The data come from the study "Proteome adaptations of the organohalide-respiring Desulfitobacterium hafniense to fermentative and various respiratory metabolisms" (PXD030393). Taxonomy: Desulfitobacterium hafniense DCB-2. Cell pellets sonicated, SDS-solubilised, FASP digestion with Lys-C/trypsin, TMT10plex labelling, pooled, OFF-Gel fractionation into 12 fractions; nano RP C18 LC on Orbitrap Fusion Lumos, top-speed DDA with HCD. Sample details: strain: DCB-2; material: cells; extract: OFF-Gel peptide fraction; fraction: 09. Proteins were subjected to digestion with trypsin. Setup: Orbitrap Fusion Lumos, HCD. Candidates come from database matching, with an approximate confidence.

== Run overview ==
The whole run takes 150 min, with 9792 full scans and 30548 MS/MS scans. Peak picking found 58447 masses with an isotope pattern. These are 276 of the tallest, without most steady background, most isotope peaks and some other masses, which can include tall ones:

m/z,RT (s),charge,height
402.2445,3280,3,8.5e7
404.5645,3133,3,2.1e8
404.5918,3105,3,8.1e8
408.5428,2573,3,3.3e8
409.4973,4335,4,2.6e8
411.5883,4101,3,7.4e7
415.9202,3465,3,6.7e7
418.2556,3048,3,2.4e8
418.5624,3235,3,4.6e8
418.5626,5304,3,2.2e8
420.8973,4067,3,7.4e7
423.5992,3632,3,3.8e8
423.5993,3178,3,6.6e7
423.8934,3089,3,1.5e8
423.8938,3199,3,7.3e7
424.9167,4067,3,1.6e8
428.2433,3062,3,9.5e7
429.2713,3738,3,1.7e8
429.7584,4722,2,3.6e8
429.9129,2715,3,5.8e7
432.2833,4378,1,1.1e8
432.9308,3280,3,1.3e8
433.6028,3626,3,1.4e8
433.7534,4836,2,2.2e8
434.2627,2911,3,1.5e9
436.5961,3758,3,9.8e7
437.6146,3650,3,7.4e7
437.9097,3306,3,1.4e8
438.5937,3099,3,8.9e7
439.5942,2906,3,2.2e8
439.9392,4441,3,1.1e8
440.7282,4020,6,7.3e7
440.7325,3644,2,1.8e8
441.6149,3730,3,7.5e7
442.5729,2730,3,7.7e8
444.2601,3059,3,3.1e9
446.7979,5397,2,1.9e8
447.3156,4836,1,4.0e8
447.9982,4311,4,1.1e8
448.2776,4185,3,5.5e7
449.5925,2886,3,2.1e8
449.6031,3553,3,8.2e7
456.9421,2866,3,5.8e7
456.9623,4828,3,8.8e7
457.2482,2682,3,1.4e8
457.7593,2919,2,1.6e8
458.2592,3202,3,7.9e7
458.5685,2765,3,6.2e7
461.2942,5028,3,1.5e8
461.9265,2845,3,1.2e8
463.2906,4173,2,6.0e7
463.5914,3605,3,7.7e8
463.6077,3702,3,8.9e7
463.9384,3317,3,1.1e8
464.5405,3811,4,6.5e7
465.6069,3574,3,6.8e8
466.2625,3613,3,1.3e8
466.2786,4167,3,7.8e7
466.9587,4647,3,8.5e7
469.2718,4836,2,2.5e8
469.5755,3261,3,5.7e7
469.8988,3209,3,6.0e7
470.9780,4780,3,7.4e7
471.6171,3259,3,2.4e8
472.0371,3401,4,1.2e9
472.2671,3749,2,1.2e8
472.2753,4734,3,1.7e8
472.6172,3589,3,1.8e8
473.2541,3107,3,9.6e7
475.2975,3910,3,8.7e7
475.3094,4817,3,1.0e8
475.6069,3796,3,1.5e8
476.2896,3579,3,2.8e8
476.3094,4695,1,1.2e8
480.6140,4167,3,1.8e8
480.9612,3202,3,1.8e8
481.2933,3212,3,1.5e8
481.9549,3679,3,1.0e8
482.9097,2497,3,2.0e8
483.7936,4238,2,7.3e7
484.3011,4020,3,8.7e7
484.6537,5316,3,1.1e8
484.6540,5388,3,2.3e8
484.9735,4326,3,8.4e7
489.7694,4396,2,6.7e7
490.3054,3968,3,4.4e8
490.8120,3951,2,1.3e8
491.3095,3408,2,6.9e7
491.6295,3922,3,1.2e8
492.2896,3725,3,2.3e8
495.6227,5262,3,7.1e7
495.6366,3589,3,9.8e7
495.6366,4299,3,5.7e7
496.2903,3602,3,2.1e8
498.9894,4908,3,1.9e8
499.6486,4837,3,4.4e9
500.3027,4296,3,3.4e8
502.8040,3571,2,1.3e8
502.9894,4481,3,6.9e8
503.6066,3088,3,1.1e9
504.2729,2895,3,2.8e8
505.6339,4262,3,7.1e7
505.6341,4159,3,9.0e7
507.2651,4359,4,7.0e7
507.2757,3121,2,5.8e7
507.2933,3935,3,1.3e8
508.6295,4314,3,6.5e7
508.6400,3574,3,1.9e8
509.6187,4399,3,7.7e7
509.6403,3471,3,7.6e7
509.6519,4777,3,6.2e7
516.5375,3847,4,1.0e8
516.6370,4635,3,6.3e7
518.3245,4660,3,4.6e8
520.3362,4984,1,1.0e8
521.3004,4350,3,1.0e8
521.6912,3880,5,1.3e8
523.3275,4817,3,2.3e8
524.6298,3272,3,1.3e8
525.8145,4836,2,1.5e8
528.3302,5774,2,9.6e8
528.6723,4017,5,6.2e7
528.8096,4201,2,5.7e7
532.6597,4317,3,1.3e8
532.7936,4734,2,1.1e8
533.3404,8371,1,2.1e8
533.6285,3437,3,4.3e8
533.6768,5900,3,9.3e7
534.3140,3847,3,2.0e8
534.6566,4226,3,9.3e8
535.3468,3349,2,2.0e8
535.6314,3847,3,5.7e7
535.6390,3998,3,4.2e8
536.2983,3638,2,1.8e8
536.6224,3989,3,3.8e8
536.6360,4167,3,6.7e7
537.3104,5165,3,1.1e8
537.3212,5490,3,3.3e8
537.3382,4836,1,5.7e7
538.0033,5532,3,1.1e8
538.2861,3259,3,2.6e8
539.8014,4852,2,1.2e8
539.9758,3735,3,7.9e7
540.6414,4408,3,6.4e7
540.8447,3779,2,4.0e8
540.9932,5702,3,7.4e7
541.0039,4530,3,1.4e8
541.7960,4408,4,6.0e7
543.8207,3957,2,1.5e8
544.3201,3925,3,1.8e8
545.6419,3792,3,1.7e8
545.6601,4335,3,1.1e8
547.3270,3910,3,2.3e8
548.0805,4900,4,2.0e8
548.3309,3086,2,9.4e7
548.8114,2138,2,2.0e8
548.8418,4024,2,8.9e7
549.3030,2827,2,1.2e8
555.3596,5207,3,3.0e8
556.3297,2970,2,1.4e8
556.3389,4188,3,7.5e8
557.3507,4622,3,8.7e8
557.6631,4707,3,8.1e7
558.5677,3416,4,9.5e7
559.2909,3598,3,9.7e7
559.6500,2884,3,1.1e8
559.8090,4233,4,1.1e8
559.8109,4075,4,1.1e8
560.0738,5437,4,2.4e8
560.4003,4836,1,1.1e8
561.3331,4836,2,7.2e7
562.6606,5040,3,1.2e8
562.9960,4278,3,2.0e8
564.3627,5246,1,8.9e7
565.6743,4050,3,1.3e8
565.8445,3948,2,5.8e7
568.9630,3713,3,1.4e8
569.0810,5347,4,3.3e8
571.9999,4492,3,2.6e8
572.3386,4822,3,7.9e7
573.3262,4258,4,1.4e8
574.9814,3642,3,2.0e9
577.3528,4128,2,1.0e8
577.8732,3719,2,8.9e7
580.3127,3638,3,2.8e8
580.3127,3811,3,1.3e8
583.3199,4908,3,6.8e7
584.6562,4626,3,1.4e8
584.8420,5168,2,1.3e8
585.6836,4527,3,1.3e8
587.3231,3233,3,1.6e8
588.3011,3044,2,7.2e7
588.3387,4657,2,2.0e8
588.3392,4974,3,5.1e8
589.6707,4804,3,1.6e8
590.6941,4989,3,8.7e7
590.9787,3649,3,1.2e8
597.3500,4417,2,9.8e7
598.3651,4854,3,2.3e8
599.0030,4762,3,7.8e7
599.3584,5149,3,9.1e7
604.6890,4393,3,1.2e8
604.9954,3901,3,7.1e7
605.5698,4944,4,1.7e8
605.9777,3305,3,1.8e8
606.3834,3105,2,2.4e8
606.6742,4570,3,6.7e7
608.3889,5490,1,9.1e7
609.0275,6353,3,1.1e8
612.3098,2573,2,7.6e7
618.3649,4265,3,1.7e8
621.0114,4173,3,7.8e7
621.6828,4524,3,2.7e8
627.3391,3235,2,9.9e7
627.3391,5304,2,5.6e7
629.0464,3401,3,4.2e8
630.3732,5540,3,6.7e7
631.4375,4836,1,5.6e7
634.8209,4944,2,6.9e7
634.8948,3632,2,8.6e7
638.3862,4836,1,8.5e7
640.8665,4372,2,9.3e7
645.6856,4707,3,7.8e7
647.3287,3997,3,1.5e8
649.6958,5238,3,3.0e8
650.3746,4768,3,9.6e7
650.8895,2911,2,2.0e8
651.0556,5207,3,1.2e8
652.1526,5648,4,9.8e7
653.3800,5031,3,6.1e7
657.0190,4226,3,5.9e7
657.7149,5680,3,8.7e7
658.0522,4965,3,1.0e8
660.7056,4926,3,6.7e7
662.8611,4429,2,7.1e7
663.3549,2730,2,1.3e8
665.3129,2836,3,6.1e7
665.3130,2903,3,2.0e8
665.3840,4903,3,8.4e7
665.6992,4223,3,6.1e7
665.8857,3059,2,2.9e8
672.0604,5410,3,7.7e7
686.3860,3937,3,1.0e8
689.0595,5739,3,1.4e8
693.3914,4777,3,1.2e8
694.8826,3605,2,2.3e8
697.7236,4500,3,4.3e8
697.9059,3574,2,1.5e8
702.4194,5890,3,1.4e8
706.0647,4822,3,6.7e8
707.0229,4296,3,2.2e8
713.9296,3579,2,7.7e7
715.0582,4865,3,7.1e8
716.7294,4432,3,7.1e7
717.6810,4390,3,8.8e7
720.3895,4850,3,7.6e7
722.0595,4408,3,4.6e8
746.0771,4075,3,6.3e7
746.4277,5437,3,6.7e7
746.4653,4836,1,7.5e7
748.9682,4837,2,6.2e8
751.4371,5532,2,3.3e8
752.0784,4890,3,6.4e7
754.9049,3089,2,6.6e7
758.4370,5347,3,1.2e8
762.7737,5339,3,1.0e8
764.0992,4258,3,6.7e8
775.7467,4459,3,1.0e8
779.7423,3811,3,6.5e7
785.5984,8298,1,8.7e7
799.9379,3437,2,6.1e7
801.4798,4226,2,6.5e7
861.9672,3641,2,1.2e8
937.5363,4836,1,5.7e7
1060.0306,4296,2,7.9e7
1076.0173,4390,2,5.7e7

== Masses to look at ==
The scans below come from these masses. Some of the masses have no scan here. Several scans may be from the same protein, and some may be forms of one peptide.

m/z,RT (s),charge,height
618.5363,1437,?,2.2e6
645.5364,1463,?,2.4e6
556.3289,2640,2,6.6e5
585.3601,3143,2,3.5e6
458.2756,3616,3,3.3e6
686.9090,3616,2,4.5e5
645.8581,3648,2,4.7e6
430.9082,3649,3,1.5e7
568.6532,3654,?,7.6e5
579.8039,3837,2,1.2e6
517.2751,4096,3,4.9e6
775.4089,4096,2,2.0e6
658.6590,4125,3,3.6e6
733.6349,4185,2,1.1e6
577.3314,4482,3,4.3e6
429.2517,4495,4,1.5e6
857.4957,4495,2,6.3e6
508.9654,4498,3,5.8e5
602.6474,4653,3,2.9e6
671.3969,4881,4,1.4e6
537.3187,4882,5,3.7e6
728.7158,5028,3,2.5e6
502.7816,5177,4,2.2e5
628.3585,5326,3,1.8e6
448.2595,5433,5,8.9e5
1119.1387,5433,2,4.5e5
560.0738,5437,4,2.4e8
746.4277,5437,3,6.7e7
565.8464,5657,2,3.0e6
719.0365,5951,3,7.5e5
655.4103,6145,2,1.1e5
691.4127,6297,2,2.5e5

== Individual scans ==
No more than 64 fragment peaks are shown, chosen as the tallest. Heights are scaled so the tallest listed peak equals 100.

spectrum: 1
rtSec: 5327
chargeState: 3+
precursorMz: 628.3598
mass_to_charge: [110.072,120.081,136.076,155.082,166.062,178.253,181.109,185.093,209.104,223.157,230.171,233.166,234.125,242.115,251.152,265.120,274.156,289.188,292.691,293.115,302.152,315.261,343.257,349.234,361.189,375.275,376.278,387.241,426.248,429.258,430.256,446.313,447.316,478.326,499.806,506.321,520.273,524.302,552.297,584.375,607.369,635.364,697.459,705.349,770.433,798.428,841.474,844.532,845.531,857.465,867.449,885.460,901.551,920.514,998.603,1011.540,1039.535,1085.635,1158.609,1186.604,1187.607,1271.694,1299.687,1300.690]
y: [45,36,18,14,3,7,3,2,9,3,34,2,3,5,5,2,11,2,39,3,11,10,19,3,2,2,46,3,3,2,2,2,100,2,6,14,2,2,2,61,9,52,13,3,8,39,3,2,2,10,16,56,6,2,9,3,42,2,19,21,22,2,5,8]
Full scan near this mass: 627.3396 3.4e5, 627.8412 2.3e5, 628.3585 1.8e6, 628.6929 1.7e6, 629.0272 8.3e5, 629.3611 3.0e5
Shortlist:
1. [TMT6plex]-IYEYSPGFIHAK[TMT6plex], probability 0.99
Source protein: Cardiolipin synthase (Dhaf_1291, B8G229)
Peak annotations: y1 at 376.278 | y2 at 447.316 | y3 at 584.375 | y3++ at 292.691 | y4 at 697.459 | y4++ at 349.234 | y5 at 844.532 | y6 at 901.551 | y7 at 998.603 | y7++ at 499.806 | y8 at 1085.635 | b1 at 343.257 | b2 at 506.321 | b3 at 635.364 | b4 at 798.428 | b5 at 885.460 | b7 at 1039.535 | b8 at 1186.604 | b9 at 1299.687 | b5-H2O at 867.449 | a1 at 315.261 | a2 at 478.326 | a3 at 607.369 | a4 at 770.433 | a5 at 857.465 | a7 at 1011.540 | a8 at 1158.609 | a9 at 1271.694 | int(PG) at 155.082 | int(HA-CO) at 181.109 | int(SP) at 185.093 | int(HA) at 209.104 | int(IH-CO) at 223.157 | int(SPG) at 242.115 | int(IH) at 251.152 | int(YE-CO) at 265.120 | int(YE) at 293.115 | int(PGF) at 302.152 | int(PGFIH) at 552.297 | immonium H at 110.072 | immonium F at 120.081 | immonium Y at 136.076 | tag ion at 230.171 | y5 13C at 845.531 | b8 13C at 1187.607

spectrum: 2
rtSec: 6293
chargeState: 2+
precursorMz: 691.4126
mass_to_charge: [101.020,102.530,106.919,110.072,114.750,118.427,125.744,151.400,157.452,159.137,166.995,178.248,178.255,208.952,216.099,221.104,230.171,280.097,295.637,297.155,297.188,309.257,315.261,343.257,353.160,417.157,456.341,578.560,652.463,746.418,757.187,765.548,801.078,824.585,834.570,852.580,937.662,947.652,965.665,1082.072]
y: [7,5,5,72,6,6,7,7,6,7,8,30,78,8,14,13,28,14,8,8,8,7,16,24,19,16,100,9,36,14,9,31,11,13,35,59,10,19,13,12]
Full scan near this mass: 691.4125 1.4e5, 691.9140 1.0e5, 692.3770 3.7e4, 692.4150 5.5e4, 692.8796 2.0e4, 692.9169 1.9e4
Shortlist:
1. [TMT6plex]-LIPVLSIHM[Oxidation]N, probability 0.99
Source protein: Cardiolipin synthase (Dhaf_1291, B8G229)
Peak annotations: y2 at 280.097 | y3 at 417.157 | b1 at 343.257 | b2 at 456.341 | b4 at 652.463 | b5 at 765.548 | b6 at 852.580 | b7 at 965.665 | y2-CH4SO at 216.099 | y3-CH4SO at 353.160 | b6-H2O at 834.570 | b7-H2O at 947.652 | a1 at 315.261 | a6 at 824.585 | immonium H at 110.072 | tag ion at 230.171

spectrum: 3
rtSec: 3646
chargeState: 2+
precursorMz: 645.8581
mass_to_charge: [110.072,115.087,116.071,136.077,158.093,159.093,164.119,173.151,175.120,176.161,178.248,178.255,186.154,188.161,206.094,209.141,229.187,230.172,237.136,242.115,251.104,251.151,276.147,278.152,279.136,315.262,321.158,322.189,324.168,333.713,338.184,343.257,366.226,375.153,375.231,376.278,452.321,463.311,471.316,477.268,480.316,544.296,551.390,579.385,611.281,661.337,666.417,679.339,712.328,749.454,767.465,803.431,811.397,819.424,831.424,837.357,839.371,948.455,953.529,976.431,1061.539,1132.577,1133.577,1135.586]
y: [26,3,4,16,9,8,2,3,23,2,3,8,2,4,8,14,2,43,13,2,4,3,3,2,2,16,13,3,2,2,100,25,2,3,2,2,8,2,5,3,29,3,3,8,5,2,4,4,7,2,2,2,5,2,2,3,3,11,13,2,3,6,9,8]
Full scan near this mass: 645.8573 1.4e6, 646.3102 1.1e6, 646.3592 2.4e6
Shortlist:
1. [TMT6plex]-LHVSTADYR, probability 0.99
Source protein: Flagellar assembly protein FliH (Dhaf_4148, B8FTR4)
Peak annotations: y1 at 175.120 | y2 at 338.184 | y6 at 712.328 | y7 at 811.397 | y8 at 948.455 | b1 at 343.257 | b2 at 480.316 | b3 at 579.385 | b4 at 666.417 | b4++ at 333.713 | b5 at 767.465 | b7 at 953.529 | b7++ at 477.268 | y1-NH3 at 158.093 | y2-NH3 at 321.158 | b5-H2O at 749.454 | b5-H2O++ at 375.231 | a1 at 315.262 | a2 at 452.321 | a3 at 551.390 | int(HV-CO) at 209.141 | int(HV) at 237.136 | int(HVS) at 324.168 | int(STAD) at 375.153 | immonium H at 110.072 | immonium Y at 136.077 | tag ion at 230.172

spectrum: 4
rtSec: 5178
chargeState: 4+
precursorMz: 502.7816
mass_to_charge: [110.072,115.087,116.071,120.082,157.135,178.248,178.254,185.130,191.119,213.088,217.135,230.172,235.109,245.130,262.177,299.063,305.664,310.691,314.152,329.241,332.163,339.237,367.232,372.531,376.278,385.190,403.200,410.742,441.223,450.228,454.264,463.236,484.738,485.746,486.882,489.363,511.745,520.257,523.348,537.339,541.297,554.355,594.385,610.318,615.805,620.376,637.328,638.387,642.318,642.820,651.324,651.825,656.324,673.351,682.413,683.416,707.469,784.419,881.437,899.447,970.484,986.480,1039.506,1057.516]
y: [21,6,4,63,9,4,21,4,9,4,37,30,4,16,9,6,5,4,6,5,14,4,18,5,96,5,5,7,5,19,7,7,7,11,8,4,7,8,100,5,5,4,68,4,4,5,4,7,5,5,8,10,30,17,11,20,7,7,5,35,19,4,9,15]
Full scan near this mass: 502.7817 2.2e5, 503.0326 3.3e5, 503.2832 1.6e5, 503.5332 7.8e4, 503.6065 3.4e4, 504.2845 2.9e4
Shortlist:
1. HSSDK[TMT6plex]DPFSALAFK[TMT6plex], probability 0.99
Source protein: Elongation factor G (fusA, B8G1W3)
Peak annotations: y1 at 376.278 | y2 at 523.348 | y2++ at 262.177 | y3 at 594.385 | y4 at 707.469 | b5 at 784.419 | b6 at 899.447 | b6++ at 450.228 | b9++ at 615.805 | b10++ at 651.324 | b6-H2O at 881.437 | b6-H2O++ at 441.223 | b10-H2O++ at 642.318 | int(AL-CO) at 157.135 | int(AL) at 185.130 | int(DP) at 213.088 | int(PF-CO) at 217.135 | int(FS) at 235.109 | int(PF) at 245.130 | int(PFS-H2O) at 314.152 | int(PFS) at 332.163 | int(PFSA) at 403.200 | immonium H at 110.072 | immonium F at 120.082 | tag ion at 230.172 | b10-H2O++ 13C at 642.820 | b10++ 13C at 651.825

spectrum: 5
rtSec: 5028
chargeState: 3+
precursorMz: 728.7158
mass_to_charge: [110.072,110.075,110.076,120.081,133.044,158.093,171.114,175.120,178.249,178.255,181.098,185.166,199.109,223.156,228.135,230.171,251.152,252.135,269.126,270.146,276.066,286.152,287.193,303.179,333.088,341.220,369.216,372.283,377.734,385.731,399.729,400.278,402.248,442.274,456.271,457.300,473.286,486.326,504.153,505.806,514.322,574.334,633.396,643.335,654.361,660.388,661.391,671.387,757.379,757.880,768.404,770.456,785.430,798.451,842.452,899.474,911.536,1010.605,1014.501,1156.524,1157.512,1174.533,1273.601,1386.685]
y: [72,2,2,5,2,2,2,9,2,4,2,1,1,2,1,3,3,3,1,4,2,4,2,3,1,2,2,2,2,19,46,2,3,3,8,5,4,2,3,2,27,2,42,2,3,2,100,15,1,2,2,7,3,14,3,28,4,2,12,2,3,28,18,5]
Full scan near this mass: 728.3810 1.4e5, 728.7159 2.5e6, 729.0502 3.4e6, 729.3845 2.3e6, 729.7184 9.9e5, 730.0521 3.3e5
Shortlist:
1. [TMT6plex]-GLGGFHLVC[Carbamidomethyl]DGGNPTAVQR, probability 0.99
Source protein: Carbamoyltransferase (Dhaf_3636, B8FQW6)
Peak annotations: y1 at 175.120 | y2 at 303.179 | y3 at 402.248 | y4 at 473.286 | y5 at 574.334 | y6 at 671.387 | y7 at 785.430 | y8 at 842.452 | y9 at 899.474 | y10 at 1014.501 | y11 at 1174.533 | y12 at 1273.601 | y13 at 1386.685 | b1 at 287.193 | b2 at 400.278 | b3 at 457.300 | b4 at 514.322 | b5 at 661.391 | b6 at 798.451 | b6++ at 399.729 | b7 at 911.536 | b7++ at 456.271 | b8 at 1010.605 | b8++ at 505.806 | b10++ at 643.335 | b13++ at 757.379 | y1-NH3 at 158.093 | y2-NH3 at 286.152 | y6-NH3 at 654.361 | y7-NH3 at 768.404 | y11-H2O at 1156.524 | y11-NH3 at 1157.512 | a2 at 372.283 | a4 at 486.326 | a5 at 633.396 | a6 at 770.456 | int(LG) at 171.114 | int(PT-H2O) at 181.098 | int(PT) at 199.109 | int(HL-CO) at 223.156 | int(VQ) at 228.135 | int(HL) at 251.152 | int(PTA-H2O) at 252.135 | int(GNP) at 269.126 | int(PTA) at 270.146 | int(C[Carbamidomethyl]D) at 276.066 | int(C[Carbamidomethyl]DG) at 333.088 | int(PTAV) at 369.216 | immonium H at 110.072 | immonium F at 120.081 | immonium C(cam) at 133.044 | tag ion at 230.171 | b13++ 13C at 757.880

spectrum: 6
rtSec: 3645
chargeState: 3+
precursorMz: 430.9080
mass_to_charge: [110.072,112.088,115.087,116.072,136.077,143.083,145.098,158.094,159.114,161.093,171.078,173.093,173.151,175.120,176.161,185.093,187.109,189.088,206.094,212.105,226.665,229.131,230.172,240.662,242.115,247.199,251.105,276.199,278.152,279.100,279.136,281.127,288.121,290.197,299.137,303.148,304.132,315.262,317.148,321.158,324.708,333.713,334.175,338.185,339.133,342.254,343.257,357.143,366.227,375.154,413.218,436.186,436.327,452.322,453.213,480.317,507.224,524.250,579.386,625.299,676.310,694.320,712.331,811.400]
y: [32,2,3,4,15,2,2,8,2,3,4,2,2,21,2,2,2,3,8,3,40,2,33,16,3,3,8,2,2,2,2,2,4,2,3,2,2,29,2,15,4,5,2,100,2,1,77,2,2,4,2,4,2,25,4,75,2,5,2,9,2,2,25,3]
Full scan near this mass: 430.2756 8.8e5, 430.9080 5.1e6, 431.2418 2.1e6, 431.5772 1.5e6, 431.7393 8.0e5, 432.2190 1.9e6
Same neutral mass as scan 3, in a different charge state and at about the same time. Recurring here: that scan's b1, b2, b3, b4++, y1, y2, y6 and y7.
Shortlist:
1. [TMT6plex]-LHVSTADYR, probability 0.99
Source protein: Flagellar assembly protein FliH (Dhaf_4148, B8FTR4)
Peak annotations: y1 at 175.120 | y2 at 338.185 | y3 at 453.213 | y4 at 524.250 | y5 at 625.299 | y6 at 712.331 | y7 at 811.400 | b1 at 343.257 | b2 at 480.317 | b2++ at 240.662 | b3 at 579.386 | b3++ at 290.197 | b4++ at 333.713 | y1-NH3 at 158.094 | y2-NH3 at 321.158 | y3-NH3 at 436.186 | y4-NH3 at 507.224 | y6-H2O at 694.320 | b4-H2O++ at 324.708 | a1 at 315.262 | a2 at 452.322 | int(TA-CO) at 145.098 | int(VS-CO) at 159.114 | int(ST-CO) at 161.093 | int(ST-H2O) at 171.078 | int(TA) at 173.093 | int(VS) at 187.109 | int(ST) at 189.088 | int(DY-CO) at 251.105 | int(DY) at 279.100 | int(TAD) at 288.121 | int(STAD) at 375.154 | immonium H at 110.072 | immonium R-NH3 at 112.088 | immonium Y at 136.077 | tag ion at 230.172

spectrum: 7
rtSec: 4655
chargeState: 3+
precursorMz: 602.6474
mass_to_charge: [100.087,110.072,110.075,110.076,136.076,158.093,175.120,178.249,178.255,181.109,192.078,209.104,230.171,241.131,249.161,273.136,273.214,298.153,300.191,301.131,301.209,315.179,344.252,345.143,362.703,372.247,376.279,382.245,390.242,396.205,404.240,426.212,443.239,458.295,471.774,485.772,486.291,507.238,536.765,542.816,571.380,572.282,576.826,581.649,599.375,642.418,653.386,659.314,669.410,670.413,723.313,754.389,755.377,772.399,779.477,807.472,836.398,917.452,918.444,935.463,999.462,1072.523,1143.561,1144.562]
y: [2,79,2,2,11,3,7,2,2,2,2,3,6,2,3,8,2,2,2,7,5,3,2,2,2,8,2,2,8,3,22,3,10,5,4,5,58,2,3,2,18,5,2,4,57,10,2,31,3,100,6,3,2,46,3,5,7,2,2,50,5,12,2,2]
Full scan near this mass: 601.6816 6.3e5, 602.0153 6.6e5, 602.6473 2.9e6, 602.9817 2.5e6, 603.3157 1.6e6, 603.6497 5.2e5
Shortlist:
1. [TMT6plex]-AANLAHYLSEQGM[Oxidation]R, probability 0.99
Source protein: Cobyrinic acid ac-diamide synthase (Dhaf_2799, B8FXA4)
Peak annotations: y1 at 175.120 | y4 at 507.238 | y6 at 723.313 | y7 at 836.398 | y8 at 999.462 | b1 at 301.209 | b2 at 372.247 | b3 at 486.291 | b4 at 599.375 | b5 at 670.413 | b6 at 807.472 | b6++ at 404.240 | b7++ at 485.772 | y1-NH3 at 158.093 | y3-CH4SO at 315.179 | y4-CH4SO at 443.239 | y5-CH4SO at 572.282 | y6-CH4SO at 659.314 | y7-CH4SO at 772.399 | y8-CH4SO at 935.463 | y9-CH4SO at 1072.523 | y10-CH4SO at 1143.561 | b5-NH3 at 653.386 | b9-H2O++ at 576.826 | a1 at 273.214 | a2 at 344.252 | a3 at 458.295 | a4 at 571.380 | a5 at 642.418 | a6 at 779.477 | int(AH-CO) at 181.109 | int(AH) at 209.104 | int(HY-CO) at 273.136 | int(HY) at 301.131 | int(SEQ) at 345.143 | immonium H at 110.072 | immonium Y at 136.076 | tag ion at 230.171 | y10-CH4SO 13C at 1144.562

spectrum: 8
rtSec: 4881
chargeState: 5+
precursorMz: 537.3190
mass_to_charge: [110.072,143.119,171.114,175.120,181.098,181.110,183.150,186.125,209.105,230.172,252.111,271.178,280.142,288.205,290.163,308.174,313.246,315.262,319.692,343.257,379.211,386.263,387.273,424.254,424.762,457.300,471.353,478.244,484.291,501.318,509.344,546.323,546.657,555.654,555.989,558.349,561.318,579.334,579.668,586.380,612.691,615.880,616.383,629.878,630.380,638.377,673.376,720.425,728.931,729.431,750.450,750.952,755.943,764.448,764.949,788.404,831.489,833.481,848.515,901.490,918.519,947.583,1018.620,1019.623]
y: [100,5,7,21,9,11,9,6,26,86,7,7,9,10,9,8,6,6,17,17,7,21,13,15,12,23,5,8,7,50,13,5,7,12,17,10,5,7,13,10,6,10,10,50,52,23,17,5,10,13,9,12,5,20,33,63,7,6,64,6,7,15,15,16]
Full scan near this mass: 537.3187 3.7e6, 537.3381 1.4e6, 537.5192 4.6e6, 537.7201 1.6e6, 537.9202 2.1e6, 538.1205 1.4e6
Shortlist:
1. [TMT6plex]-LNTDDIK[TMT6plex]PTAHAVPLHNVLR, probability 0.99
Source protein: Aspartyl/glutamyl-tRNA(Asn/Gln) amidotransferase subunit C (gatC, B8FP45)
Peak annotations: y1 at 175.120 | y2 at 288.205 | y3 at 387.273 | y4 at 501.318 | y5 at 638.377 | y5++ at 319.692 | y7 at 848.515 | y7++ at 424.762 | y8 at 947.583 | y9 at 1018.620 | b1 at 343.257 | b2 at 457.300 | b3 at 558.349 | b4 at 673.376 | b5 at 788.404 | b6 at 901.490 | b7++ at 629.878 | b9++ at 728.931 | b10++ at 764.448 | b11+++ at 555.654 | b12+++ at 579.334 | y2-NH3 at 271.178 | y4-NH3 at 484.291 | y7-NH3 at 831.489 | a1 at 315.262 | int(AV-CO) at 143.119 | int(AV) at 171.114 | int(AH-CO) at 181.110 | int(AH) at 209.105 | int(HN) at 252.111 | int(AHA) at 280.142 | int(HAV) at 308.174 | int(AHAV) at 379.211 | int(IK[TMT6plex]) at 471.353 | int(PTAHA) at 478.244 | int(PLHNV) at 561.318 | int(DIK[TMT6plex]) at 586.380 | immonium H at 110.072 | tag ion at 230.172 | b11+++ 13C at 555.989 | b12+++ 13C at 579.668 | b7++ 13C at 630.380 | b9++ 13C at 729.431 | b10++ 13C at 764.949 | y9 13C at 1019.623

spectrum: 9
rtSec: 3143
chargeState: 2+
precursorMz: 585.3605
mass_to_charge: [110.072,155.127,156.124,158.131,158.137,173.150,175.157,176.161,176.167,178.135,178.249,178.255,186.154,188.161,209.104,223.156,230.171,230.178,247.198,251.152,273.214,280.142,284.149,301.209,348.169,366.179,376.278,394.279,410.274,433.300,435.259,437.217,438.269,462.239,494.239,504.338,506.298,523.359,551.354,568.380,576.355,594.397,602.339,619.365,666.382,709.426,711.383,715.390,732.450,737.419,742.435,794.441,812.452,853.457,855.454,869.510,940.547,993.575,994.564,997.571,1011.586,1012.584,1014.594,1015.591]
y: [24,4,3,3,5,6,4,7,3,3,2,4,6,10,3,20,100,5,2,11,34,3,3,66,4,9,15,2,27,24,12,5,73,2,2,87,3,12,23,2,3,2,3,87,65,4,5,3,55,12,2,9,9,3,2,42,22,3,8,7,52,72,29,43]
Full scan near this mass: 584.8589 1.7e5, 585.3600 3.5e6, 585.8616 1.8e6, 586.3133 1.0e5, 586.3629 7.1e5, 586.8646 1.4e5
Shortlist:
1. [TMT6plex]-AHIDAGK[TMT6plex], probability 0.99
Source protein: Elongation factor G (fusA, B8G1W3)
Peak annotations: y1 at 376.278 | y2 at 433.300 | y3 at 504.338 | y4 at 619.365 | y5 at 732.450 | y6 at 869.510 | y6++ at 435.259 | b1 at 301.209 | b2 at 438.269 | b3 at 551.354 | b4 at 666.382 | b5 at 737.419 | b6 at 794.441 | y4-NH3 at 602.339 | a1 at 273.214 | a2 at 410.274 | a3 at 523.359 | a5 at 709.426 | precursor-H2O++ at 576.355 | int(HI-CO) at 223.156 | int(HI) at 251.152 | int(HID) at 366.179 | int(HIDA) at 437.217 | immonium H at 110.072 | tag ion at 230.171

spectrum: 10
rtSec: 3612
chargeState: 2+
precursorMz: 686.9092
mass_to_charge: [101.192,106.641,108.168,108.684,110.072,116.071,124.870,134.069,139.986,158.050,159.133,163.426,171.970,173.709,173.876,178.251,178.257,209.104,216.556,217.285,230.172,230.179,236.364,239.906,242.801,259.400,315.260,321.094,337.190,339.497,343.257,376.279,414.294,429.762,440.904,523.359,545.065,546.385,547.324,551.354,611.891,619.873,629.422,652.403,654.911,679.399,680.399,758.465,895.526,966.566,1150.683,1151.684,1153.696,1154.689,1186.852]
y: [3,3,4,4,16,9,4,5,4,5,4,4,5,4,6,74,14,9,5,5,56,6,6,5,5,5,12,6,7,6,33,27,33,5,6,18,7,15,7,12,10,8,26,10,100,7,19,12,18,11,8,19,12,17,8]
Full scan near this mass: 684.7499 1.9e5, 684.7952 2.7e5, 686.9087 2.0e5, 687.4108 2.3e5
Shortlist:
1. [TMT6plex]-LAHEM[Oxidation]GIK[TMT6plex], probability 0.99
Source protein: Carbamoyltransferase (Dhaf_3636, B8FQW6)
Peak annotations: y1 at 376.279 | y3 at 546.385 | b1 at 343.257 | b2 at 414.294 | b3 at 551.354 | b4 at 680.399 | y4-CH4SO at 629.422 | y5-CH4SO at 758.465 | y6-CH4SO at 895.526 | y7-CH4SO at 966.566 | a1 at 315.260 | a3 at 523.359 | a4 at 652.403 | precursor-CH4SO++ at 654.911 | immonium H at 110.072 | tag ion at 230.172

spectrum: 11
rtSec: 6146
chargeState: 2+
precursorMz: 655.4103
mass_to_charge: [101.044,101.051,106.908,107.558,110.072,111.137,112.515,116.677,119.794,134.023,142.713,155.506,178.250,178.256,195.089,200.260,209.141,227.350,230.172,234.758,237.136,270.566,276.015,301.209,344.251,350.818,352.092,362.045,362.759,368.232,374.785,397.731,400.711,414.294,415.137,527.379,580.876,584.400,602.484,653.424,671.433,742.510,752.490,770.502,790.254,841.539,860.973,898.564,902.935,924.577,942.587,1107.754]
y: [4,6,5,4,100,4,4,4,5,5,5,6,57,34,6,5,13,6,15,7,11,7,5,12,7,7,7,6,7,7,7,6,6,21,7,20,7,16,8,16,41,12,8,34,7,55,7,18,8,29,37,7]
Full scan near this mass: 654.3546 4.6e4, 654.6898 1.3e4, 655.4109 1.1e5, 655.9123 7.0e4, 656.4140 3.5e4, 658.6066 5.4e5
Shortlist:
1. [TMT6plex]-AILGSVATHVL, probability 0.99
Source protein: UspA domain protein (Dhaf_0870, B8FX47)
Peak annotations: y3 at 368.232 | b1 at 301.209 | b2 at 414.294 | b3 at 527.379 | b4 at 584.400 | b5 at 671.433 | b6 at 770.502 | b7 at 841.539 | b8 at 942.587 | b5-H2O at 653.424 | b6-H2O at 752.490 | b8-H2O at 924.577 | a6 at 742.510 | int(HV-CO) at 209.141 | int(HV) at 237.136 | immonium H at 110.072 | tag ion at 230.172

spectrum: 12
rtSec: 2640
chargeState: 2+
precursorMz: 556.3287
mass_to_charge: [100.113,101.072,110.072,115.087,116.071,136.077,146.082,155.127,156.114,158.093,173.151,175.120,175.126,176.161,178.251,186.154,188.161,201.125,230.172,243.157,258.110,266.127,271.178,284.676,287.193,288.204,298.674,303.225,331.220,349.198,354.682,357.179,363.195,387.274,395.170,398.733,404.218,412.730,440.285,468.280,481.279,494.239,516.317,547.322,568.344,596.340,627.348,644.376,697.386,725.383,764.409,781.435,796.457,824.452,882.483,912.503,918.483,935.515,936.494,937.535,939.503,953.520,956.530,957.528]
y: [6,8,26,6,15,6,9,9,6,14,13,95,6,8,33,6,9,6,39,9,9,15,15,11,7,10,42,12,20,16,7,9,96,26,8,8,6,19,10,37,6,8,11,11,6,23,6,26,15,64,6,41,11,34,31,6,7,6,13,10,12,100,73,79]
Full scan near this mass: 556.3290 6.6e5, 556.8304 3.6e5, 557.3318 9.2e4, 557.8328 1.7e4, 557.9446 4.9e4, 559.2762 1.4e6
Shortlist:
1. [TMT6plex]-THQEVLR, probability 0.99
Source protein: Uncharacterized protein (Dhaf_1953, B8FR78)
Peak annotations: y1 at 175.120 | y2 at 288.204 | y3 at 387.274 | y4 at 516.317 | y5 at 644.376 | y6 at 781.435 | b1 at 331.220 | b2 at 468.280 | b3 at 596.340 | b4 at 725.383 | b4++ at 363.195 | b5 at 824.452 | b5++ at 412.730 | b6 at 937.535 | y1-NH3 at 158.093 | y2-NH3 at 271.178 | y5-NH3 at 627.348 | y6-NH3 at 764.409 | b4-NH3++ at 354.682 | b5-NH3++ at 404.218 | a1 at 303.225 | a2 at 440.285 | a3 at 568.344 | a4 at 697.386 | a5 at 796.457 | precursor-H2O++ at 547.322 | int(QE) at 258.110 | int(HQ) at 266.127 | int(QEV) at 357.179 | int(HQE) at 395.170 | int(HQEV) at 494.239 | immonium Q at 101.072 | immonium H at 110.072 | tag ion at 230.172

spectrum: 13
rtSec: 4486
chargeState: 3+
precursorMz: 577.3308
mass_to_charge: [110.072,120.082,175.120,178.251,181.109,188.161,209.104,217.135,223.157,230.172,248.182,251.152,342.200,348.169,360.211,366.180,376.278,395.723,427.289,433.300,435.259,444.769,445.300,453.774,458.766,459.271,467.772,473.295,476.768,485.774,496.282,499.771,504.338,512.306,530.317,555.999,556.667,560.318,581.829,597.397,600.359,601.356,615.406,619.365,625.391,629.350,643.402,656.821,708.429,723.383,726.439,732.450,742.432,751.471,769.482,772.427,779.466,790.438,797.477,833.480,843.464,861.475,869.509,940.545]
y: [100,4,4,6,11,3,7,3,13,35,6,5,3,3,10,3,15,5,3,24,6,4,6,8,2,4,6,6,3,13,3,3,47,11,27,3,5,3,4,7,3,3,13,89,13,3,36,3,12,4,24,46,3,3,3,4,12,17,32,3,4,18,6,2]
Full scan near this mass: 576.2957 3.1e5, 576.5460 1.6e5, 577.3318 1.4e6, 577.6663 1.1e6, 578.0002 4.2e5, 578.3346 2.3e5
Compared with scan 9, the neutral mass is about 560.26 Da heavier. The peaks in common include scan 9's y1, y2, y3, y4, y5, y6 and y6++. Shifted by that mass: scan 9's b1 to 861.475 (b6 here).
Shortlist:
1. [TMT6plex]-NIGIM[Dioxidation]AHIDAGK[TMT6plex], probability 0.85
Source protein: Elongation factor G (fusA, B8G1W3)
Peak annotations: y1 at 376.278 | y2 at 433.300 | y3 at 504.338 | y4 at 619.365 | y5 at 732.450 | y6 at 869.509 | y6++ at 435.259 | y7 at 940.545 | b5 at 790.438 | b6 at 861.475 | b7++ at 499.771 | y4-H2O at 601.356 | b5-H2O at 772.427 | b6-H2O at 843.464 | a6 at 833.480 | int(AH-CO) at 181.109 | int(AH) at 209.104 | int(HI-CO) at 223.157 | int(HI) at 251.152 | int(HID) at 366.180 | immonium H at 110.072 | tag ion at 230.172

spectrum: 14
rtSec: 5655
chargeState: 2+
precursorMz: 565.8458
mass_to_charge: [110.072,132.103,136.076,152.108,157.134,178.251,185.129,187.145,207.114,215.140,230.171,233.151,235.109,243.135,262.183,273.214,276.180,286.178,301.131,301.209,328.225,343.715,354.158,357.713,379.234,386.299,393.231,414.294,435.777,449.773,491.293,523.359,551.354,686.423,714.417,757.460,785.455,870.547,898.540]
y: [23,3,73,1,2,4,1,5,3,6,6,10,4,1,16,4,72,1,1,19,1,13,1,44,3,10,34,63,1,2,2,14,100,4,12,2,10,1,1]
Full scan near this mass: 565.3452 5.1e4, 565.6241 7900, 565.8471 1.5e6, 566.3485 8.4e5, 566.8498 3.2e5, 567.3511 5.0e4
Shortlist:
1. [TMT6plex]-AIHYALTL, probability 0.99
Source protein: UspA domain protein (Dhaf_0870, B8FX47)
Peak annotations: y1 at 132.103 | y2 at 233.151 | b1 at 301.209 | b2 at 414.294 | b3 at 551.354 | b4 at 714.417 | b4++ at 357.713 | b5 at 785.455 | b5++ at 393.231 | b6 at 898.540 | b6++ at 449.773 | y2-H2O at 215.140 | y3-H2O at 328.225 | b7-H2O++ at 491.293 | a1 at 273.214 | a2 at 386.299 | a3 at 523.359 | a4 at 686.423 | a5 at 757.460 | a6 at 870.547 | int(AL-CO) at 157.134 | int(AL) at 185.129 | int(YA-CO) at 207.114 | int(YA) at 235.109 | int(ALT) at 286.178 | int(HY) at 301.131 | immonium H at 110.072 | immonium Y at 136.076 | tag ion at 230.171

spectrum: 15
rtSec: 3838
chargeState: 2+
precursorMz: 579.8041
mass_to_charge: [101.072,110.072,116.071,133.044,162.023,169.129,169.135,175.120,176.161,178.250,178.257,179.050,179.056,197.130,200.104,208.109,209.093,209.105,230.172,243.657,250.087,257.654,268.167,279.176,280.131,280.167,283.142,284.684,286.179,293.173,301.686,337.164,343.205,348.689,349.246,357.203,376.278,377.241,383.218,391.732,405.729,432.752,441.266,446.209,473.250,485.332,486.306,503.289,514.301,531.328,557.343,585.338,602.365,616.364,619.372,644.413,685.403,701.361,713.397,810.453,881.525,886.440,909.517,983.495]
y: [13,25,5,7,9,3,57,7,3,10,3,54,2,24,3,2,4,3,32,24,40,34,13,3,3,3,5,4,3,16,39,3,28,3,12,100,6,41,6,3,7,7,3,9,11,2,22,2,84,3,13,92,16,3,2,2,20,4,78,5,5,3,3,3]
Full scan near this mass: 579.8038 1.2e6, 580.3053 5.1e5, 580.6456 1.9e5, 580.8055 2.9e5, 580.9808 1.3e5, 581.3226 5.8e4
Shortlist:
1. [TMT6plex]-FHAQPVAC[Carbamidomethyl], probability 0.99
Source protein: Carbamoyltransferase (Dhaf_3636, B8FQW6)
Peak annotations: y1 at 179.050 | y2 at 250.087 | y4 at 446.209 | b1 at 377.241 | b2 at 514.301 | b3 at 585.338 | b4 at 713.397 | b4++ at 357.203 | b5 at 810.453 | b5++ at 405.729 | b6 at 909.517 | b4-NH3++ at 348.689 | a1 at 349.246 | a2 at 486.306 | a3 at 557.343 | a4 at 685.403 | a6 at 881.525 | int(PV-CO) at 169.135 | int(PV) at 197.130 | int(AQ) at 200.104 | int(HA) at 209.105 | int(PVA) at 268.167 | int(HAQ) at 337.164 | immonium Q at 101.072 | immonium H at 110.072 | immonium C(cam) at 133.044 | tag ion at 230.172

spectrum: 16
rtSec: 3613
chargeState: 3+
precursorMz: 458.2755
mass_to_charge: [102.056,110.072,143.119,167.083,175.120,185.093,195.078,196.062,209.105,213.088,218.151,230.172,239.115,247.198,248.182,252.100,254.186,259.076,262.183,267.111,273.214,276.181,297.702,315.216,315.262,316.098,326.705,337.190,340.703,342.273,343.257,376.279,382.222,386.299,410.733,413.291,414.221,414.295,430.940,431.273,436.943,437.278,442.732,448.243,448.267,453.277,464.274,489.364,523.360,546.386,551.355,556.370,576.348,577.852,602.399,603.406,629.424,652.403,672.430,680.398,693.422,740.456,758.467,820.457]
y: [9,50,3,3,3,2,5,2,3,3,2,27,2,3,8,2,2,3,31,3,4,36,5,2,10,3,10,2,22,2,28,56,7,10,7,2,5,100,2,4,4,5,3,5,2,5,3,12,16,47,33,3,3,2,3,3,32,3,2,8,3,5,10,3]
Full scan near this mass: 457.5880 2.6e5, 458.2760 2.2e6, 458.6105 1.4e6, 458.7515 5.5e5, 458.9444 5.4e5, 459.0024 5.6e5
The same neutral mass as scan 10, at another charge and at about the same time. Shared peaks include scan 10's b1, b2, b3, b4, y1 and y3.
Shortlist:
1. [TMT6plex]-LAHEM[Oxidation]GIK[TMT6plex], probability 0.99
Source protein: Carbamoyltransferase (Dhaf_3636, B8FQW6)
Peak annotations: y1 at 376.279 | y2 at 489.364 | y3 at 546.386 | y4 at 693.422 | b1 at 343.257 | b2 at 414.295 | b3 at 551.355 | b3++ at 276.181 | b4 at 680.398 | b4++ at 340.703 | b5++ at 414.221 | b6++ at 442.732 | y4-CH4SO at 629.424 | y5-CH4SO at 758.467 | b6-CH4SO at 820.457 | a1 at 315.262 | a2 at 386.299 | a3 at 523.360 | a4 at 652.403 | precursor-CH4SO+++ at 436.943 | int(AH) at 209.105 | int(HE-CO) at 239.115 | int(HE) at 267.111 | immonium E at 102.056 | immonium H at 110.072 | tag ion at 230.172 | precursor-CH4SO+++ 13C at 437.278

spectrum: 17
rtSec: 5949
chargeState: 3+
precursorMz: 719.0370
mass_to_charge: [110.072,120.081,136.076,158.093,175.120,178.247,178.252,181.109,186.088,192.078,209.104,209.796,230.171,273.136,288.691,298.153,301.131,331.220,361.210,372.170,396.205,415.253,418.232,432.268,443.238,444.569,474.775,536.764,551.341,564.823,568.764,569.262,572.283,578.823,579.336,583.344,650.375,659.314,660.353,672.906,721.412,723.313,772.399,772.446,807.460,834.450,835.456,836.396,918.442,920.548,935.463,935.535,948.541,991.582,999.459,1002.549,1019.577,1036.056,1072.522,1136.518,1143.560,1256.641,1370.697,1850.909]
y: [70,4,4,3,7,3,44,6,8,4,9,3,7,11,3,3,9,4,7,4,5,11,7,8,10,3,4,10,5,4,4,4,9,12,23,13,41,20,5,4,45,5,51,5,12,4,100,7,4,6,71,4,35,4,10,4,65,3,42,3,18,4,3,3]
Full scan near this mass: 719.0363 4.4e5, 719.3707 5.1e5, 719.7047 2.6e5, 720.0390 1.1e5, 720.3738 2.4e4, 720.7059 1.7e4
Against scan 7, this peptide measures about 349.17 Da heavier. Recurring here: scan 7's y1, y6, y7 and y8. Moved by the same mass: scan 7's b1 to 650.375 (b4 here), b2 to 721.412 (b5 here), b3 to 835.456 (b6 here), b4 to 948.541 (b7 here), b5 to 1019.577 (b8 here).
Shortlist:
1. [TMT6plex]-TTFAANLAHYLSEQGM[Oxidation]R, probability 0.99
Source protein: Cobyrinic acid ac-diamide synthase (Dhaf_2799, B8FXA4)
Peak annotations: y1 at 175.120 | y6 at 723.313 | y7 at 836.396 | y8 at 999.459 | y9 at 1136.518 | y9++ at 568.764 | b1 at 331.220 | b2 at 432.268 | b3 at 579.336 | b4 at 650.375 | b5 at 721.412 | b6 at 835.456 | b7 at 948.541 | b8 at 1019.577 | b9++ at 578.823 | b10++ at 660.353 | y1-NH3 at 158.093 | y4-CH4SO at 443.238 | y5-CH4SO at 572.283 | y6-CH4SO at 659.314 | y7-CH4SO at 772.399 | y8-CH4SO at 935.463 | y9-CH4SO at 1072.522 | y9-CH4SO++ at 536.764 | y10-CH4SO at 1143.560 | y11-CH4SO at 1256.641 | b8-NH3 at 1002.549 | a3 at 551.341 | a6 at 807.460 | a7 at 920.548 | a8 at 991.582 | int(AH-CO) at 181.109 | int(AN) at 186.088 | int(AH) at 209.104 | int(HY-CO) at 273.136 | int(HY) at 301.131 | int(AHY) at 372.170 | immonium H at 110.072 | immonium F at 120.081 | immonium Y at 136.076 | tag ion at 230.171 | y9++ 13C at 569.262

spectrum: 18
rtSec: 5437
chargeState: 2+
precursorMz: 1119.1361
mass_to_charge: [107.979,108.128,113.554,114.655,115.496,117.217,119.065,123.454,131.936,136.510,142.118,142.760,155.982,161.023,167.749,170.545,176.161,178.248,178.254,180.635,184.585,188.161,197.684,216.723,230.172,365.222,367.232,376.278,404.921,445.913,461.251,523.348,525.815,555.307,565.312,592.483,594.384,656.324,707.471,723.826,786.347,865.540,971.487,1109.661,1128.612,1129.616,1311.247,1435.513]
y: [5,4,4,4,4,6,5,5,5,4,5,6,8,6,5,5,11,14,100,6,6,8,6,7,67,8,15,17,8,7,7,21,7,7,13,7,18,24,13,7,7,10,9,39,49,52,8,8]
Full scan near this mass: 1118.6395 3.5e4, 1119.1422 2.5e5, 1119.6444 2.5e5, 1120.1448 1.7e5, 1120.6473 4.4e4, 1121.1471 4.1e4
Against scan 4, this peptide measures about 229.16 Da heavier. The peaks in common include scan 4's y1, y2, y3 and y4. Shifted by that mass: scan 4's b6 to 1128.612.
Shortlist:
1. [TMT6plex]-HSSDK[TMT6plex]DPFSALAFK[TMT6plex], probability 0.99
Source protein: Elongation factor G (fusA, B8G1W3)
Peak annotations: y1 at 376.278 | y2 at 523.348 | y3 at 594.384 | y4 at 707.471 | y6 at 865.540 | y8 at 1109.661 | b1 at 367.232 | b4 at 656.324 | b6 at 1128.612 | tag ion at 230.172 | b6 13C at 1129.616

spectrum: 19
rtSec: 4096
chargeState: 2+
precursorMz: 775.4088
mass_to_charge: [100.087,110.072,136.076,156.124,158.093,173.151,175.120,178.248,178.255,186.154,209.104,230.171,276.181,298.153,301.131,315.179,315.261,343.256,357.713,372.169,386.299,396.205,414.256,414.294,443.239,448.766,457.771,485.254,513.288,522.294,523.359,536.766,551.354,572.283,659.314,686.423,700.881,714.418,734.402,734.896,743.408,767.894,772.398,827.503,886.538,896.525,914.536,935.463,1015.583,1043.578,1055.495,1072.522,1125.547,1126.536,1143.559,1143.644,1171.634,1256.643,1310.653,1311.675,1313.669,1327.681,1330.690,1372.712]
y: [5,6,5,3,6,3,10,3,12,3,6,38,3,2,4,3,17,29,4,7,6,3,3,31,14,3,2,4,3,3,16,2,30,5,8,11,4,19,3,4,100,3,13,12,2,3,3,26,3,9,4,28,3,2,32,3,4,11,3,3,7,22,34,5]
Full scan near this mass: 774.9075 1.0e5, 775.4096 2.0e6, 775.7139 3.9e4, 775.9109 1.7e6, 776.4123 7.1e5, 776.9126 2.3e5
Relative to scan 7, this peptide measures about 256.12 Da lighter. Shared peaks include scan 7's y1. Moved by the same mass: that scan's b4 to 343.256 (b1 here), b5 to 414.294 (b2 here), b6 to 551.354 (b3 here).
Shortlist:
1. [TMT6plex]-LAHYLSEQGM[Oxidation]R, probability 0.99
Source protein: Cobyrinic acid ac-diamide synthase (Dhaf_2799, B8FXA4)
Peak annotations: y1 at 175.120 | b1 at 343.256 | b2 at 414.294 | b3 at 551.354 | b4 at 714.418 | b5 at 827.503 | b5++ at 414.256 | b6 at 914.536 | b6++ at 457.771 | b7 at 1043.578 | b7++ at 522.294 | b8 at 1171.634 | y1-NH3 at 158.093 | y3-CH4SO at 315.179 | y4-CH4SO at 443.239 | y5-CH4SO at 572.283 | y6-CH4SO at 659.314 | y7-CH4SO at 772.398 | y8-CH4SO at 935.463 | y9-CH4SO at 1072.522 | y10-CH4SO at 1143.559 | b6-H2O at 896.525 | b6-H2O++ at 448.766 | b7-H2O++ at 513.288 | a1 at 315.261 | a2 at 386.299 | a3 at 523.359 | a4 at 686.423 | a6 at 886.538 | a7 at 1015.583 | a8 at 1143.644 | precursor-CH4SO++ at 743.408 | int(AHY) at 372.169 | int(AHYL) at 485.254 | immonium H at 110.072 | immonium Y at 136.076 | tag ion at 230.171

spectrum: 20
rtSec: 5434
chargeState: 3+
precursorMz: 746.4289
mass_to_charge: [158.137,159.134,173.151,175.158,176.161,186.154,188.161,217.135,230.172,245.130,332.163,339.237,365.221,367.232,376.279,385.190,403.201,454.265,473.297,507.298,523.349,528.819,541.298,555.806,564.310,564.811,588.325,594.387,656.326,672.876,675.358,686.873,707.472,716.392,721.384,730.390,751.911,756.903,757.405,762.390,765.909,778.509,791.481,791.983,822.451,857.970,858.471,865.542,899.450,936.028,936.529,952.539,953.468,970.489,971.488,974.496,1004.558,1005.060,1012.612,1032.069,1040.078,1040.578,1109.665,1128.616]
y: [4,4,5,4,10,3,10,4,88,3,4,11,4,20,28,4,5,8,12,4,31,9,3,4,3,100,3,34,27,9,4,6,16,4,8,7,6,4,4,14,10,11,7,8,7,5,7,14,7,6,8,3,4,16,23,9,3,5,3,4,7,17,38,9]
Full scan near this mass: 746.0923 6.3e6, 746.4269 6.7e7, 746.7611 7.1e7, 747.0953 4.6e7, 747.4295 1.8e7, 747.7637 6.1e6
The same neutral mass as scan 18, at another charge and at about the same time. The peaks in common include that scan's b4, b6, y1, y2, y3, y4, y6 and y8.
Shortlist:
1. [TMT6plex]-HSSDK[TMT6plex]DPFSALAFK[TMT6plex], probability 0.99
Source protein: Elongation factor G (fusA, B8G1W3)
Peak annotations: y1 at 376.279 | y2 at 523.349 | y3 at 594.387 | y4 at 707.472 | y5 at 778.509 | y6 at 865.542 | y7 at 1012.612 | y8 at 1109.665 | y10++ at 791.481 | y13++ at 936.028 | b1 at 367.232 | b2 at 454.265 | b3 at 541.298 | b4 at 656.326 | b5++ at 507.298 | b6 at 1128.616 | b6++ at 564.811 | b8++ at 686.873 | b9++ at 730.390 | b10++ at 765.909 | b11++ at 822.451 | b12++ at 857.970 | b6-H2O++ at 555.806 | b9-H2O++ at 721.384 | b10-H2O++ at 756.903 | a1 at 339.237 | int(PF-CO) at 217.135 | int(PF) at 245.130 | int(PFS) at 332.163 | int(PFSA) at 403.201 | int(DK[TMT6plex]) at 473.297 | int(DK[TMT6plex]D) at 588.325 | int(SDK[TMT6plex]D) at 675.358 | tag ion at 230.172 | b10-H2O++ 13C at 757.405 | y10++ 13C at 791.983 | b12++ 13C at 858.471 | y13++ 13C at 936.529

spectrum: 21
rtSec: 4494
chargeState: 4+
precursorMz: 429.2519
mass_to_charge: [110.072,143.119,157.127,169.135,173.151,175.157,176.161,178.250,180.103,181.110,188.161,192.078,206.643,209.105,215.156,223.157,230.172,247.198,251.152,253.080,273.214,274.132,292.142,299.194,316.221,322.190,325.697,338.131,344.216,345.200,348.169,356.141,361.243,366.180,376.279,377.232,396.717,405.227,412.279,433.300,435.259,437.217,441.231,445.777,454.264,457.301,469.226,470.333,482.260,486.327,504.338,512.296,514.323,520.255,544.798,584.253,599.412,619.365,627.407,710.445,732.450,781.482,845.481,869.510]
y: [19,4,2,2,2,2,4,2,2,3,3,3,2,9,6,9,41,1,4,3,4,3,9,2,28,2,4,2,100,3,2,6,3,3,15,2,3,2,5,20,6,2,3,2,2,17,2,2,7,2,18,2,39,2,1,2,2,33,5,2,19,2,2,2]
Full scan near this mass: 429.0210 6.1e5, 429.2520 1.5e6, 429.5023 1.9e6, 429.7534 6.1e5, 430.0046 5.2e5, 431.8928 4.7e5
Against scan 13, the neutral mass is about 15.99 Da lighter. Shared peaks include that scan's y1, y2, y3, y4, y5, y6 and y6++. Moved by the same mass: scan 13's b6 to 845.481.
Shortlist:
1. [TMT6plex]-NIGIM[Oxidation]AHIDAGK[TMT6plex], probability 0.99
Source protein: Elongation factor G (fusA, B8G1W3)
Peak annotations: y1 at 376.279 | y2 at 433.300 | y3 at 504.338 | y4 at 619.365 | y5 at 732.450 | y6 at 869.510 | y6++ at 435.259 | b1 at 344.216 | b2 at 457.301 | b3 at 514.323 | b4 at 627.407 | b6 at 845.481 | b5-CH4SO at 710.445 | b6-CH4SO at 781.482 | a1 at 316.221 | a3 at 486.327 | a4 at 599.412 | int(AH-CO) at 181.110 | int(AH) at 209.105 | int(HI-CO) at 223.157 | int(HI) at 251.152 | int(AHI) at 322.190 | int(M[Oxidation]AH) at 356.141 | int(HID) at 366.180 | int(AHID) at 437.217 | int(IM[Oxidation]AH) at 469.226 | immonium H at 110.072 | tag ion at 230.172

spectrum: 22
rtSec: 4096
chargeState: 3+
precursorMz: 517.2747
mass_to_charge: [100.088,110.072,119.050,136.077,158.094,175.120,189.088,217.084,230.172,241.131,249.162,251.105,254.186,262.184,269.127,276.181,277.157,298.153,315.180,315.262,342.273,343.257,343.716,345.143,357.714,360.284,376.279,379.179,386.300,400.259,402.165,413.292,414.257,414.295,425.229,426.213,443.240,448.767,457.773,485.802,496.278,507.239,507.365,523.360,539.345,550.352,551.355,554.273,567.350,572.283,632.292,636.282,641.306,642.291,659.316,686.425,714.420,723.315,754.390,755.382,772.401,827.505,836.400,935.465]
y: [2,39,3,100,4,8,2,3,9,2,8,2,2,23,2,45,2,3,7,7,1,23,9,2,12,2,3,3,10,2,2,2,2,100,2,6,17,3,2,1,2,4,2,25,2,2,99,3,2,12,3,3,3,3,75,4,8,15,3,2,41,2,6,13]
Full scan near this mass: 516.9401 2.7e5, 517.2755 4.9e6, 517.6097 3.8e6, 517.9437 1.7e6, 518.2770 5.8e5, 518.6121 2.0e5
The same neutral mass as scan 19, at another charge and at about the same time. The peaks in common include scan 19's b1, b2, b3, b4, b5, b5++, b6++ and y1.
Shortlist:
1. [TMT6plex]-LAHYLSEQGM[Oxidation]R, probability 0.99
Source protein: Cobyrinic acid ac-diamide synthase (Dhaf_2799, B8FXA4)
Peak annotations: y1 at 175.120 | y3 at 379.179 | y4 at 507.239 | y5 at 636.282 | y6 at 723.315 | y7 at 836.400 | b1 at 343.257 | b2 at 414.295 | b3 at 551.355 | b3++ at 276.181 | b4 at 714.420 | b4++ at 357.714 | b5 at 827.505 | b5++ at 414.257 | b6++ at 457.773 | y1-NH3 at 158.094 | y3-CH4SO at 315.180 | y4-CH4SO at 443.240 | y5-CH4SO at 572.283 | y6-CH4SO at 659.316 | y7-CH4SO at 772.401 | y8-CH4SO at 935.465 | b6-H2O++ at 448.767 | a1 at 315.262 | a2 at 386.300 | a3 at 523.360 | a4 at 686.425 | int(SE-CO) at 189.088 | int(SE) at 217.084 | int(YL-CO) at 249.162 | int(YL) at 277.157 | int(SEQ) at 345.143 | int(SEQG) at 402.165 | immonium H at 110.072 | immonium Y at 136.077 | tag ion at 230.172

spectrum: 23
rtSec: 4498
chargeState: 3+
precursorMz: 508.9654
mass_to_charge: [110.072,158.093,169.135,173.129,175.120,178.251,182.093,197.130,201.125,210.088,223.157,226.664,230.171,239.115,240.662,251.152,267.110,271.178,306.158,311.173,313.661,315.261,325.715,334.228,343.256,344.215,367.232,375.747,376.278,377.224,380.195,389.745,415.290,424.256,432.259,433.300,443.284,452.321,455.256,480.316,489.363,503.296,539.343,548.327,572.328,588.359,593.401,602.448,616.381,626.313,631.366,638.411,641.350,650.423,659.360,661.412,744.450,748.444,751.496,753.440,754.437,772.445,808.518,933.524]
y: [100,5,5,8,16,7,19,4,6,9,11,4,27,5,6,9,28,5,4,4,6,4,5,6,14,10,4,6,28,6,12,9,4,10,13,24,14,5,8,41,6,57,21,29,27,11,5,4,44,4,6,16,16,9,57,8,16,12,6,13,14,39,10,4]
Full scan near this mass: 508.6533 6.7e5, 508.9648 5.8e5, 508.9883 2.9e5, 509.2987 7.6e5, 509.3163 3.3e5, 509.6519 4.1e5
Shortlist:
1. [TMT6plex]-NVESLHLAGSIR, probability 0.99
Source protein: N-acetylmuramoyl-L-alanine amidase (Dhaf_2674, B8FW88)
Peak annotations: y1 at 175.120 | y4 at 432.259 | y5 at 503.296 | y6 at 616.381 | y7 at 753.440 | y7++ at 377.224 | b1 at 344.215 | b2 at 443.284 | b3 at 572.328 | b4 at 659.360 | b5 at 772.445 | b6++ at 455.256 | y1-NH3 at 158.093 | y2-NH3 at 271.178 | b4-H2O at 641.350 | b5-H2O at 754.437 | a2 at 415.290 | a4 at 631.366 | a5 at 744.450 | int(SL-CO) at 173.129 | int(SL) at 201.125 | int(LH-CO) at 223.157 | int(LH) at 251.152 | immonium H at 110.072 | tag ion at 230.171

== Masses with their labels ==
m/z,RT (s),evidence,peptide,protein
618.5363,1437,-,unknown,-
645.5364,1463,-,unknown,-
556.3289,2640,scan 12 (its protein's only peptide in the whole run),[TMT6plex]-THQEVLR,Uncharacterized protein (B8FR78) (rests on one peptide)
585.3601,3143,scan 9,[TMT6plex]-AHIDAGK[TMT6plex],fusA
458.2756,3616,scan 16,[TMT6plex]-LAHEM[Oxidation]GIK[TMT6plex],Carbamoyltransferase (B8FQW6)
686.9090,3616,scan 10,[TMT6plex]-LAHEM[Oxidation]GIK[TMT6plex],Carbamoyltransferase (B8FQW6)
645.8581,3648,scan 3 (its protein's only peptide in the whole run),[TMT6plex]-LHVSTADYR,Flagellar assembly protein FliH (B8FTR4) (rests on one peptide)
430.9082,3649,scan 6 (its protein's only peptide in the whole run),[TMT6plex]-LHVSTADYR,Flagellar assembly protein FliH (B8FTR4) (rests on one peptide)
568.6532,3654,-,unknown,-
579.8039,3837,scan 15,[TMT6plex]-FHAQPVAC[Carbamidomethyl],Carbamoyltransferase (B8FQW6)
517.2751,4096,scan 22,[TMT6plex]-LAHYLSEQGM[Oxidation]R,Cobyrinic acid ac-diamide synthase (B8FXA4)
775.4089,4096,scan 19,[TMT6plex]-LAHYLSEQGM[Oxidation]R,Cobyrinic acid ac-diamide synthase (B8FXA4)
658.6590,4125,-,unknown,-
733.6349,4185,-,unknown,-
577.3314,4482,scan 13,[TMT6plex]-NIGIM[Dioxidation]AHIDAGK[TMT6plex],fusA
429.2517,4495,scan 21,[TMT6plex]-NIGIM[Oxidation]AHIDAGK[TMT6plex],fusA
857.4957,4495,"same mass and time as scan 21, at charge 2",[TMT6plex]-NIGIM[Oxidation]AHIDAGK[TMT6plex],fusA
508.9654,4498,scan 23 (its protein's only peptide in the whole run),[TMT6plex]-NVESLHLAGSIR,N-acetylmuramoyl-L-alanine amidase (B8FW88) (rests on one peptide)
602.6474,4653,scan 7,[TMT6plex]-AANLAHYLSEQGM[Oxidation]R,Cobyrinic acid ac-diamide synthase (B8FXA4)
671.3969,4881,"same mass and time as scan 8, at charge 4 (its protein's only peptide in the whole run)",[TMT6plex]-LNTDDIK[TMT6plex]PTAHAVPLHNVLR,gatC (rests on one peptide)
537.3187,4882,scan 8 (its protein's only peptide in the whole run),[TMT6plex]-LNTDDIK[TMT6plex]PTAHAVPLHNVLR,gatC (rests on one peptide)
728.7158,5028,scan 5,[TMT6plex]-GLGGFHLVC[Carbamidomethyl]DGGNPTAVQR,Carbamoyltransferase (B8FQW6)
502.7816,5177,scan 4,HSSDK[TMT6plex]DPFSALAFK[TMT6plex],fusA
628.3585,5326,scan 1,[TMT6plex]-IYEYSPGFIHAK[TMT6plex],Cardiolipin synthase (B8G229)
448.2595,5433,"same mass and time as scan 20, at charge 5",[TMT6plex]-HSSDK[TMT6plex]DPFSALAFK[TMT6plex],fusA
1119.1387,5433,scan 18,[TMT6plex]-HSSDK[TMT6plex]DPFSALAFK[TMT6plex],fusA
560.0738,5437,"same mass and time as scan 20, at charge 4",[TMT6plex]-HSSDK[TMT6plex]DPFSALAFK[TMT6plex],fusA
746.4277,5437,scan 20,[TMT6plex]-HSSDK[TMT6plex]DPFSALAFK[TMT6plex],fusA
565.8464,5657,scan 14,[TMT6plex]-AIHYALTL,UspA domain protein (B8FX47)
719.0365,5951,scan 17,[TMT6plex]-TTFAANLAHYLSEQGM[Oxidation]R,Cobyrinic acid ac-diamide synthase (B8FXA4)
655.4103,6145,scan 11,[TMT6plex]-AILGSVATHVL,UspA domain protein (B8FX47)
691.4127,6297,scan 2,[TMT6plex]-LIPVLSIHM[Oxidation]N,Cardiolipin synthase (B8G229)

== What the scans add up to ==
- Scans 1 and 2: 2 peptides of Cardiolipin synthase (Dhaf_1291, B8G229). These scans cover residues 234-243 and 418-429 of its 509 residues.
- Scans 4, 9, 13, 18, 20 and 21: 3 peptides of Elongation factor G (fusA, B8G1W3). These scans cover residues 12-23 and 301-314 of its 692 residues.
- Scans 5, 10, 15 and 16: 3 peptides of Carbamoyltransferase (Dhaf_3636, B8FQW6). These scans cover residues 25-32, 171-178 and 213-231 of its 758 residues.
- Scans 7, 17, 19 and 22: 3 peptides of Cobyrinic acid ac-diamide synthase (Dhaf_2799, B8FXA4). These scans cover residues 14-30 of its 255 residues.
- Scans 11 and 14: 2 peptides of UspA domain protein (Dhaf_0870, B8FX47). These scans cover residues 17-24 and 119-129 of its 140 residues.